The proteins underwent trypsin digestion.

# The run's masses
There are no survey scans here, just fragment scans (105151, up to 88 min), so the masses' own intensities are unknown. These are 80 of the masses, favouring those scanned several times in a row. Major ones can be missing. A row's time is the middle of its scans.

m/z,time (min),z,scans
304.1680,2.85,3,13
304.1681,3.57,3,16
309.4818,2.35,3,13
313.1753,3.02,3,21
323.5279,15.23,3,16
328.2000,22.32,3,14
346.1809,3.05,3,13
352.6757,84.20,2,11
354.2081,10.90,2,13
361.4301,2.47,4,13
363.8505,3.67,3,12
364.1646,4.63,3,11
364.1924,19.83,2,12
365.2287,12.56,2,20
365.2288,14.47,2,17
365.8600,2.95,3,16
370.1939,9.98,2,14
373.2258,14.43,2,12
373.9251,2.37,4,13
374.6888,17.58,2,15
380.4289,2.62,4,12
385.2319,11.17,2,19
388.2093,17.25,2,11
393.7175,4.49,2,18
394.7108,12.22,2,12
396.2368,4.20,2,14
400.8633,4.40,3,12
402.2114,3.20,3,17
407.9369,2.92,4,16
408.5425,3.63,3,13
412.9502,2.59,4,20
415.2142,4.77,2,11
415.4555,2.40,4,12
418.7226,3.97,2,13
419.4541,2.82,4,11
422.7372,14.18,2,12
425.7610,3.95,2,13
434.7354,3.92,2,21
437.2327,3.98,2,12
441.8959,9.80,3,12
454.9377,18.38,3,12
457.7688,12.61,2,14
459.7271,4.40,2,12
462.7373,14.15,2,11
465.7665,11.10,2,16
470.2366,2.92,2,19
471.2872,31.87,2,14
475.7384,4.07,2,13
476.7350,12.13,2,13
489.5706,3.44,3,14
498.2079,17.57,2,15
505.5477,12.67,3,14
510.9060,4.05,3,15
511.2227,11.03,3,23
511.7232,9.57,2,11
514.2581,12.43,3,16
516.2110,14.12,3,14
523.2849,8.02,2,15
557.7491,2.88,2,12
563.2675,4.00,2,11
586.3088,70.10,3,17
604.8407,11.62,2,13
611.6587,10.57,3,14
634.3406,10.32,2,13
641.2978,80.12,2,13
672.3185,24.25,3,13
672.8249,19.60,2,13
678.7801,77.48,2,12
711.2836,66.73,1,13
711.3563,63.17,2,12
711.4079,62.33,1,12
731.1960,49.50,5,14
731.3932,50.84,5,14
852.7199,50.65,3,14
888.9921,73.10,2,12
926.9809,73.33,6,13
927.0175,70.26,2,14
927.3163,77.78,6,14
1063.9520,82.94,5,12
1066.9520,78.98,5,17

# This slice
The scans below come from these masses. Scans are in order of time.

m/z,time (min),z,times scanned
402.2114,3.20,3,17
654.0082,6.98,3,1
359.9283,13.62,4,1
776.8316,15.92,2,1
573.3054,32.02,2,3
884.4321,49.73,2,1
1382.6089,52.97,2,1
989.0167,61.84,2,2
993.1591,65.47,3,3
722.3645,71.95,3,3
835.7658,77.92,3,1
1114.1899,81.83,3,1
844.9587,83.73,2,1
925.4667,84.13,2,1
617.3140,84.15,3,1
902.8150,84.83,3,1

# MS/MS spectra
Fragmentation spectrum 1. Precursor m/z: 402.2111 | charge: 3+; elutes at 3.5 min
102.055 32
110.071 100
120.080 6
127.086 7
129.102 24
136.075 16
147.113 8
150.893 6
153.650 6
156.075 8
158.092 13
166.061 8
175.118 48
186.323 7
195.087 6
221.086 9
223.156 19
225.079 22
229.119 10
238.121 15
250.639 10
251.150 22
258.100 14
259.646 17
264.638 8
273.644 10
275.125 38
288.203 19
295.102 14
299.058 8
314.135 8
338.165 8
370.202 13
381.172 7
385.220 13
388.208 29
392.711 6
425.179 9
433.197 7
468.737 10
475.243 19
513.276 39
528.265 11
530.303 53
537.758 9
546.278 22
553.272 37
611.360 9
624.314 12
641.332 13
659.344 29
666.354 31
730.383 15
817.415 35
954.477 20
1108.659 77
Labelled peaks:
- y1, 175.118
- y2, 288.203
- y4, 530.303
- y5, 659.344
- y6, 730.383
- y7, 817.415
- y8, 954.477
- b2, 251.150
- b3, 388.208
- b4, 475.243
- b4^2, 238.121
- b5, 546.278
- b5^2, 273.644
- b6^2, 338.165
- y1-NH3, 158.092
- y3-NH3, 385.220
- y4-NH3, 513.276
- y5-H2O, 641.332
- y8-H2O^2, 468.737
- y9-NH3^2, 537.758
- b3-H2O, 370.202
- b4-H2O^2, 229.119
- b5-H2O, 528.265
- b5-H2O^2, 264.638
- a2, 223.156
- internal-HH, 275.125
- internal-HSAE, 425.179
- internal-HHSA, 433.197
- Imm-E, 102.055
- Imm-H, 110.071
First choice: IHHSAEQNIR
Match probability: 0.99

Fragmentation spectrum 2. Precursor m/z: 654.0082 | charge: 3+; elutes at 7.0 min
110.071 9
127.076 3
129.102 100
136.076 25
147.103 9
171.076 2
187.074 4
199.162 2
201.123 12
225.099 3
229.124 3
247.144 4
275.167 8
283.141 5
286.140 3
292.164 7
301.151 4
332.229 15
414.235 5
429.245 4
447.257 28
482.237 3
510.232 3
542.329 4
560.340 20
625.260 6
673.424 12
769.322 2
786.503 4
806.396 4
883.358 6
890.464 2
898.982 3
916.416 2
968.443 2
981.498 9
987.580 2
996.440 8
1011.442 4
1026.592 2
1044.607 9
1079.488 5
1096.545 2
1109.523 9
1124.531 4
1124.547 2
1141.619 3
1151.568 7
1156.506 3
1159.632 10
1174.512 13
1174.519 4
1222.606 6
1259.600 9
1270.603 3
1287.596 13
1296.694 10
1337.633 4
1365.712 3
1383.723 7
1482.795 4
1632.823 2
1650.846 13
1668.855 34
Labelled peaks:
- y3, 332.229
- y4, 447.257
- y5, 560.340
- y6, 673.424
- y7, 786.503
- y9, 987.580
- y10, 1044.607
- y11, 1159.632
- y12, 1296.694
- y13, 1383.723
- y14, 1482.795
- y16, 1668.855
- y17^2, 898.982
- b2, 292.164
- b8, 916.416
- b11, 1174.512
- b12, 1287.596
- y1-H2O, 129.102
- y4-H2O, 429.245
- y10-H2O, 1026.592
- y11-H2O, 1141.619
- y13-H2O, 1365.712
- y16-H2O, 1650.846
- y17-NH3^2, 890.464
- b11-H2O, 1156.506
- a12, 1259.600
- internal-SH, 225.099
- internal-GEV, 286.140
- internal-N[+0.9840]GK, 301.151
- internal-KGEV, 414.235
- Imm-H, 110.071
- Imm-Y, 136.076
First choice: YKGEVSHDGSNLIIN[+0.9840]GKK
Match probability: 0.98

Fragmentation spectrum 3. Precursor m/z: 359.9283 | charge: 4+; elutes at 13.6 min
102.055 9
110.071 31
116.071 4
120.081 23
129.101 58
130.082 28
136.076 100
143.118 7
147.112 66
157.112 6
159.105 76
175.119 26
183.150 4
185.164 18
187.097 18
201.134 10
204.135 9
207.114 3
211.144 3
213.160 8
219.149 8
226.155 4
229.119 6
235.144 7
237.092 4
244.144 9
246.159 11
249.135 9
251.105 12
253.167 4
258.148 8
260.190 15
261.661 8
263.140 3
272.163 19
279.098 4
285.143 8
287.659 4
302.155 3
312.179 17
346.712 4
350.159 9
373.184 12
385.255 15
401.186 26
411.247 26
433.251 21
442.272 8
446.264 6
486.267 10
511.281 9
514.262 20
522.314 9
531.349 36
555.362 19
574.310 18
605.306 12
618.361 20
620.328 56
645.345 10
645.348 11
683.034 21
Labelled peaks:
- y1, 175.119
- y2, 312.179
- y3, 411.247
- y4, 574.310
- y4^2, 287.659
- y5, 645.348
- b4, 514.262
- a3, 373.184
- a4, 486.267
- Imm-E, 102.055
- Imm-H, 110.071
- Imm-Y, 136.076
First choice: DRELYDAYVHR
Match probability: 0.99

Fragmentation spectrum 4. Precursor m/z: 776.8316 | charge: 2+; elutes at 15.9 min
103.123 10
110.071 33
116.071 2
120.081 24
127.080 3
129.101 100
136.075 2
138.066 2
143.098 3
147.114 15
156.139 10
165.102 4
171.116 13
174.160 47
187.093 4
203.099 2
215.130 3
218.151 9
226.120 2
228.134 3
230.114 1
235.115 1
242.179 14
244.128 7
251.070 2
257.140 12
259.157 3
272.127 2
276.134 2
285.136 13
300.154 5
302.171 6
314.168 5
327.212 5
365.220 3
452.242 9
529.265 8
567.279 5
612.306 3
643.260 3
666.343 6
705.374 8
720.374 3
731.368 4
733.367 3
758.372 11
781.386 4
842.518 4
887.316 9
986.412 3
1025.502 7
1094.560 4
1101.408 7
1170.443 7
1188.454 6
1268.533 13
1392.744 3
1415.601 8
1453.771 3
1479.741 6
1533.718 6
Labelled peaks:
- y1, 147.114
- y2, 218.151
- y3, 365.220
- y4, 452.242
- y5, 567.279
- y6, 666.343
- y7, 781.386
- y11, 1268.533
- y12, 1415.601
- b2, 285.136
- b7, 887.316
- b9, 1101.408
- b10, 1188.454
- y1-H2O, 129.101
- b10-H2O, 1170.443
- a2, 257.140
- Imm-H, 110.071
- Imm-F, 120.081
First choice: HFDDQEDVDSFAK
Match probability: 0.99

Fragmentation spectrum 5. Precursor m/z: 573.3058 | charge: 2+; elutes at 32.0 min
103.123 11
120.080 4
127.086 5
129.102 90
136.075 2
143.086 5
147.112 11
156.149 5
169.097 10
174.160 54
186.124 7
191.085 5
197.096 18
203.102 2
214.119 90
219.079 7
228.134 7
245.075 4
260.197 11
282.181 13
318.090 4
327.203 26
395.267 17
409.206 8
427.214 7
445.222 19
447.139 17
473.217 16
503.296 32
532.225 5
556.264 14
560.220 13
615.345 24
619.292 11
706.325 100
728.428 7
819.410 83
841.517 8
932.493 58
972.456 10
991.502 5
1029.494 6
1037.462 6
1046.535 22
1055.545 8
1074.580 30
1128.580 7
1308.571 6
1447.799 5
Labelled peaks:
- y1, 147.112
- y2, 260.197
- y5, 619.292
- y6, 706.325
- y7, 819.410
- y8, 932.493
- y9, 1046.535
- b2, 214.119
- b3, 327.203
- y1-H2O, 129.102
- a2, 186.124
- internal-NL, 228.134
- internal-DE, 245.075
- internal-SDDE, 447.139
First choice: VNLLSDDEIK
Match probability: 0.99

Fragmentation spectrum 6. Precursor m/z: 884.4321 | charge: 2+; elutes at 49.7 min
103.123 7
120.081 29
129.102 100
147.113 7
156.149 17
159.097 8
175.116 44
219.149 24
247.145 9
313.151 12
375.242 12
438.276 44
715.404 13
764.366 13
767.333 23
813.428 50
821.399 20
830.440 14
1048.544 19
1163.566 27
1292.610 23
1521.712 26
Labelled peaks:
- y1, 175.116
- y6, 715.404
- y7, 830.440
- y9, 1048.544
- y10, 1163.566
- y11, 1292.610
- y14, 1521.712
- b2, 247.145
- a2, 219.149
- Imm-F, 120.081
First choice: FVGTAEDFADNLALER
Match probability: 0.90

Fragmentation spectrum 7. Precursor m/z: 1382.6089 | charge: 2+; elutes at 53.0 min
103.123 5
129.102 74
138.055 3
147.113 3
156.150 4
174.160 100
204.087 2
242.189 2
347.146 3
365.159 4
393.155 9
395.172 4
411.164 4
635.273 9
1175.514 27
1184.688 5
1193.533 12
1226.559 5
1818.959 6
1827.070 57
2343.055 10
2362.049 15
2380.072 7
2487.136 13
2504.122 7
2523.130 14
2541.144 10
Labelled peaks: none
First choice: no peptide assigned

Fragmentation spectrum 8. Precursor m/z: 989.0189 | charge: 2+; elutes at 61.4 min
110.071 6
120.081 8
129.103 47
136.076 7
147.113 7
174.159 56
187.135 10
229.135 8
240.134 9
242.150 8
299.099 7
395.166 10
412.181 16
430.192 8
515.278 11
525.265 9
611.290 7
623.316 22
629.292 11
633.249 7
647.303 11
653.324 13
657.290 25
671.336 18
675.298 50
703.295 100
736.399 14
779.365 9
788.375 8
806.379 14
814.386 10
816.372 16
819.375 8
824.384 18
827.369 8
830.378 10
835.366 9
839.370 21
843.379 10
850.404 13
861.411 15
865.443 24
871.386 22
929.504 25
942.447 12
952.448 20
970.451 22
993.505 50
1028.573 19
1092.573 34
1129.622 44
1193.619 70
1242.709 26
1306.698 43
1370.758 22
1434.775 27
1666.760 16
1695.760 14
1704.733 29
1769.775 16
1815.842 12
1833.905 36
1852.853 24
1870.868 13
Labelled peaks:
- y5, 623.316
- y6, 736.399
- y7, 865.443
- y8, 993.505
- y9, 1092.573
- y10, 1193.619
- y11, 1306.698
- y12, 1434.775
- b5, 430.192
- b7, 671.336
- y8-CH4SO, 929.504
- y9-CH4SO, 1028.573
- y10-CH4SO, 1129.622
- y11-CH4SO, 1242.709
- y12-CH4SO, 1370.758
- b5-H2O, 412.181
- b6-H2O, 525.265
- b7-H2O, 653.324
First choice: IGDGSLQLTVQEISTM[+15.9949]IR
Match probability: 0.99

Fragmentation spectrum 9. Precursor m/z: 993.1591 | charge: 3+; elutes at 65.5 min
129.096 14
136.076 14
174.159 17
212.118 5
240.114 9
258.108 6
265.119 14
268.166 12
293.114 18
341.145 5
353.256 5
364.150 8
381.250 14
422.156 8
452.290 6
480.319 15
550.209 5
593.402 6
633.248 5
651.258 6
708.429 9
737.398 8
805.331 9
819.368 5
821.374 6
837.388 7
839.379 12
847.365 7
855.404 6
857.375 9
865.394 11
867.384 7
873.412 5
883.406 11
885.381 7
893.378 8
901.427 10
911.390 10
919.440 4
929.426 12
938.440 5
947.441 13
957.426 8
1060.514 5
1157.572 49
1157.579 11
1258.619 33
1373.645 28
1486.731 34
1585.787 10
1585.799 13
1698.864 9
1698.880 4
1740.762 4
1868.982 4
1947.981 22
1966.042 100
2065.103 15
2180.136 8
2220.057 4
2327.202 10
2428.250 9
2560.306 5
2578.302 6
Labelled peaks:
- y6, 737.398
- y9, 1060.514
- y10, 1157.572
- y11, 1258.619
- y12, 1373.645
- y13, 1486.731
- y14, 1585.799
- y15, 1698.880
- y17, 1868.982
- y18, 1966.042
- y19, 2065.103
- y20, 2180.136
- y21, 2327.202
- y22, 2428.250
- b2, 293.114
- b3, 422.156
- b4, 550.209
- b5, 651.258
- b5-H2O, 633.248
- a2, 265.119
- internal-EQ, 258.108
- internal-PGL, 268.166
- internal-TFD, 364.150
- internal-PGLL, 381.250
- internal-PGLLV, 480.319
- internal-PGLLVI, 593.402
- Imm-Y, 136.076
First choice: YEEQTFDVPGLLVIDTPGHESFTNLR
Match probability: 0.99

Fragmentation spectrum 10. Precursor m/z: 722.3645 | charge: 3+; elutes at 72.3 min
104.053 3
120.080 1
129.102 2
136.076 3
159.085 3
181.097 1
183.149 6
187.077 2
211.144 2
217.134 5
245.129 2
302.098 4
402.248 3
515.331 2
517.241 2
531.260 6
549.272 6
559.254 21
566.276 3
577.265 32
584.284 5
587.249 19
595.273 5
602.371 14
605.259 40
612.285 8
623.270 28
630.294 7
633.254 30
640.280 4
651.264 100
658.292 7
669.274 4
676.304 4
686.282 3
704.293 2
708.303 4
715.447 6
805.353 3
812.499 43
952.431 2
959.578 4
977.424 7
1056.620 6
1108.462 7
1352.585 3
Labelled peaks:
- y4, 402.248
- y5, 515.331
- y7, 715.447
- y8, 812.499
- y10, 1056.620
- b3, 302.098
- b9, 977.424
- b10, 1108.462
- b12, 1352.585
- Imm-M, 104.053
- Imm-F, 120.080
First choice: DADVFKN[+0.9840]GEMPFPISLAVGR picked at isotope +1
Match probability: 0.90

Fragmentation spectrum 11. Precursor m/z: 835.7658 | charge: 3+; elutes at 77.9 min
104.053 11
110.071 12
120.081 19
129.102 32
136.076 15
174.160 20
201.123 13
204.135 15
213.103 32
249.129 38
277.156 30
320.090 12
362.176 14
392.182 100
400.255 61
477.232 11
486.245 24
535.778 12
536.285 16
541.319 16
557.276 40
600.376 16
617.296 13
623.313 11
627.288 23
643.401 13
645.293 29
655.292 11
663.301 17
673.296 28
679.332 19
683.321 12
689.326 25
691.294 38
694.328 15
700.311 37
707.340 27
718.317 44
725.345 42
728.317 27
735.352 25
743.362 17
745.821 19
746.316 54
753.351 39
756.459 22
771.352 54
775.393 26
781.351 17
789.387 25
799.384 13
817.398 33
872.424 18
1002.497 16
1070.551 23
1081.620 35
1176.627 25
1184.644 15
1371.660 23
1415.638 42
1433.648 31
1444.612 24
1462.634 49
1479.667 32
Labelled peaks:
- y2, 204.135
- y4, 400.255
- y6, 600.376
- y8, 756.459
- y11, 1081.620
- y11^2, 541.319
- y12, 1184.644
- b2, 277.156
- b4, 477.232
- b7, 775.393
- y1-H2O, 129.102
- Imm-M, 104.053
- Imm-Y, 136.076
First choice: LYEAVQAIGM[+15.9949]DLCPDLGVSIPVGK picked at isotope +1
Match probability: 0.90

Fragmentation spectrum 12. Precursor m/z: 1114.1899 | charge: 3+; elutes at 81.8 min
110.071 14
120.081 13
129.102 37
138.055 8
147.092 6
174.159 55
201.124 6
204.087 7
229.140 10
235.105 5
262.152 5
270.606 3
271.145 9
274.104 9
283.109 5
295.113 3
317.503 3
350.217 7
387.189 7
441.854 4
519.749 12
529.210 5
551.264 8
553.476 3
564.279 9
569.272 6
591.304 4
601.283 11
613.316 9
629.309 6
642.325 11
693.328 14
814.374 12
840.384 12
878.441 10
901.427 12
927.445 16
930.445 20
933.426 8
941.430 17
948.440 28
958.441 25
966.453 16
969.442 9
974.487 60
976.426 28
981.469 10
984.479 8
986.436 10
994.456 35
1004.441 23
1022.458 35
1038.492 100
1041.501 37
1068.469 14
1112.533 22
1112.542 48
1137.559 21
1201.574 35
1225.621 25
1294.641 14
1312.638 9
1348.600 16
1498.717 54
Labelled peaks:
- y4, 564.279
- y5, 693.328
- y6, 840.384
- y7, 941.430
- y8, 1038.492
- y8^2, 519.749
- y9, 1201.574
- y9^2, 601.283
- y10, 1348.600
- b3, 350.217
- b5, 642.325
- b7, 814.374
- b8, 927.445
- b9, 1041.501
- b10, 1112.533
- b11, 1225.621
- b11^2, 613.316
- b12, 1312.638
- b14, 1498.717
- y9-CH4SO, 1137.559
- b12-H2O, 1294.641
- internal-LS, 201.124
- internal-FS, 235.105
- internal-SAD, 274.104
- internal-FM[+15.9949], 295.113
- internal-LSAD, 387.189
- internal-FSFM[+15.9949], 529.210
- Imm-H, 110.071
- Imm-F, 120.081
First choice: LVHYEGDLNALSADIFSFM[+15.9949]YPTFEIM[+15.9949]ER
Match probability: 0.99

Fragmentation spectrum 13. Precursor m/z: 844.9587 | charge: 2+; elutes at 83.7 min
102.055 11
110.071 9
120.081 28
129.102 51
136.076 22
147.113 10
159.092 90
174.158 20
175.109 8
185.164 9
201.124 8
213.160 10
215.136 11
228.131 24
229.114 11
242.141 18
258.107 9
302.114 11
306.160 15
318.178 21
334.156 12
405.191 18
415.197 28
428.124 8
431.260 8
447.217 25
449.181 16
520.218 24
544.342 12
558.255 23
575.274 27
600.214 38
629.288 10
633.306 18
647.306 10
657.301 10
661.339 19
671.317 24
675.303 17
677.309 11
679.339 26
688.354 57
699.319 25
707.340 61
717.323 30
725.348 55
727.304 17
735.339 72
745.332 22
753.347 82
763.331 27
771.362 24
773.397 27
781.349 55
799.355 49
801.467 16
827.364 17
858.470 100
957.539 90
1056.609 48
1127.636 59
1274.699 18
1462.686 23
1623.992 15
Labelled peaks:
- y1, 147.113
- y3, 318.178
- y4, 447.217
- y5, 575.274
- y6, 688.354
- y8, 858.470
- y9, 957.539
- y10, 1056.609
- y11, 1127.636
- y12, 1274.699
- b2, 229.114
- b3, 415.197
- b5, 633.306
- y1-H2O, 129.102
- y5-NH3, 558.255
- a2, 201.124
- internal-WFA, 405.191
- internal-DWF, 449.181
- internal-DWFA, 520.218
- Imm-E, 102.055
- Imm-F, 120.081
- Imm-W, 159.092
First choice: LDWFAVVGIIQENGK
Match probability: 0.90

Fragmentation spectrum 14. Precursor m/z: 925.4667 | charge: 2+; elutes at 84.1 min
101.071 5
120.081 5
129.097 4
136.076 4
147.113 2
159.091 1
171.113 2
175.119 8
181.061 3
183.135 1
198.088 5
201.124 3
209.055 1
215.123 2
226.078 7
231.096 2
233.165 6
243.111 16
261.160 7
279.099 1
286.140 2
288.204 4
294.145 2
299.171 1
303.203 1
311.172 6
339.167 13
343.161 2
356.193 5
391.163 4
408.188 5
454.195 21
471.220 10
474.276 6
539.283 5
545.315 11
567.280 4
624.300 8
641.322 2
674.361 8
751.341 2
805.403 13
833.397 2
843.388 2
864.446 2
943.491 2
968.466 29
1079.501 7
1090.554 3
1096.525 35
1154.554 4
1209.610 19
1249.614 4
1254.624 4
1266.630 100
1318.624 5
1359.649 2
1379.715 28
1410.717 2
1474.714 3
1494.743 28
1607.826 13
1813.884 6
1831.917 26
Labelled peaks:
- y1, 175.119
- y2, 288.204
- y4, 545.315
- y5, 674.361
- y6, 805.403
- y7, 968.466
- y8, 1096.525
- y9, 1209.610
- y10, 1266.630
- y11, 1379.715
- y12, 1494.743
- y13, 1607.826
- b2, 243.111
- b3, 356.193
- b4, 471.220
- b6, 641.322
- y8-NH3, 1079.501
- y10-NH3, 1249.614
- b3-NH3, 339.167
- b4-NH3, 454.195
- b5-NH3, 567.280
- b6-NH3, 624.300
- a1, 101.071
- internal-IG, 171.113
- internal-DIG, 286.140
- internal-GLQ, 299.171
- internal-NLD, 343.161
- Imm-Y, 136.076
- Imm-W, 159.091
First choice: QNLDIGLQYMEAWLR
Match probability: 0.99

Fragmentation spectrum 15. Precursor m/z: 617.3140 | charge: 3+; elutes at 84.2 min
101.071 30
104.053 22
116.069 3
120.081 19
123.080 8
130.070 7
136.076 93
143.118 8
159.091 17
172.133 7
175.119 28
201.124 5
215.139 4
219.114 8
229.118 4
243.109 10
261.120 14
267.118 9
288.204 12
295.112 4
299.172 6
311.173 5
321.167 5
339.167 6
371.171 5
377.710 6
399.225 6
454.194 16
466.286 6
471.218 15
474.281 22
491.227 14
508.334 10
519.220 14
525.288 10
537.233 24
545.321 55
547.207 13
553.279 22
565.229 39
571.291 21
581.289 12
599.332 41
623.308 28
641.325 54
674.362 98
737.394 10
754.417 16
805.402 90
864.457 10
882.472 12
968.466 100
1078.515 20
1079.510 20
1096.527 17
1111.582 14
Same neutral mass as scan 14, at another charge and at about the same time. Shared peaks include scan 14's b6, y1, y2, y4, y5, y6, y7 and y8.
Labelled peaks:
- y1, 175.119
- y2, 288.204
- y3, 474.281
- y4, 545.321
- y5, 674.362
- y6, 805.402
- y7, 968.466
- y8, 1096.527
- b2, 243.109
- b4, 471.218
- b6, 641.325
- b7, 754.417
- b8, 882.472
- y8-H2O, 1078.515
- y8-NH3, 1079.510
- b3-NH3, 339.167
- b4-NH3, 454.194
- b6-H2O, 623.308
- b8-H2O, 864.457
- a1, 101.071
- internal-LD-CO, 201.124
- internal-LD, 229.118
- internal-YM-CO, 267.118
- internal-YM, 295.112
- internal-GLQ, 299.172
- internal-LDIG, 399.225
- Imm-M, 104.053
- Imm-Y, 136.076
- Imm-W, 159.091
First choice: QNLDIGLQYMEAWLR
Match probability: 0.99

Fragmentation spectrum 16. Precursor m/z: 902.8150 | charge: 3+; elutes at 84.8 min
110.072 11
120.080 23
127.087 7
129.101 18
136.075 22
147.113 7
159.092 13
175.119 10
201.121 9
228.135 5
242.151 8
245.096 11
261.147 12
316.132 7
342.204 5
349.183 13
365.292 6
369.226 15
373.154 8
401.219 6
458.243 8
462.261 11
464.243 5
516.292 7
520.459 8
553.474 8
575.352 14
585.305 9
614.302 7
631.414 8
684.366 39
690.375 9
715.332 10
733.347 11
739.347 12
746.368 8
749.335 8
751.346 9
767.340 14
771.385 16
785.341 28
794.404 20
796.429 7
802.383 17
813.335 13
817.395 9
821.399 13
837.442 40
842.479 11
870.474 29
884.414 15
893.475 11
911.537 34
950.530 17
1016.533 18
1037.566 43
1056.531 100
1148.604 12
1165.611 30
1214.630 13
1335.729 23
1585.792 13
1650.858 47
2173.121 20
Labelled peaks:
- y1, 175.119
- y3, 349.183
- y4, 462.261
- y5, 575.352
- y6, 690.375
- y7, 837.442
- y8, 950.530
- y9, 1037.566
- y10, 1165.611
- b5, 585.305
- b6, 684.366
- b7, 771.385
- b8, 870.474
- b9^2, 464.243
- b10, 1056.531
- y10-NH3, 1148.604
- internal-LQ, 242.151
- internal-ELV, 342.204
- Imm-F, 120.080
First choice: RADELVSVGEPMAALQSLFDLLSSR picked at isotope +2
Match probability: 0.90

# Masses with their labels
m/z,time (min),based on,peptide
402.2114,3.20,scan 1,IHHSAEQNIR
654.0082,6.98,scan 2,YKGEVSHDGSNLIIN[+0.9840]GKK
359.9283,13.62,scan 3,DRELYDAYVHR
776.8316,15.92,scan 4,HFDDQEDVDSFAK
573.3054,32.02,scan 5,VNLLSDDEIK
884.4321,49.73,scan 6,FVGTAEDFADNLALER
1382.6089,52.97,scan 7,not assigned
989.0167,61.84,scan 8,IGDGSLQLTVQEISTM[+15.9949]IR
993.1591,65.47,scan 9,YEEQTFDVPGLLVIDTPGHESFTNLR
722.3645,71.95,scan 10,DADVFKN[+0.9840]GEMPFPISLAVGR picked at isotope +1
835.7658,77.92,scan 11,LYEAVQAIGM[+15.9949]DLCPDLGVSIPVGK picked at isotope +1
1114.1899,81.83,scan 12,LVHYEGDLNALSADIFSFM[+15.9949]YPTFEIM[+15.9949]ER
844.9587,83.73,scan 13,LDWFAVVGIIQENGK
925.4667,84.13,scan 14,QNLDIGLQYMEAWLR
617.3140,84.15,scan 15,QNLDIGLQYMEAWLR
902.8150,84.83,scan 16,RADELVSVGEPMAALQSLFDLLSSR picked at isotope +2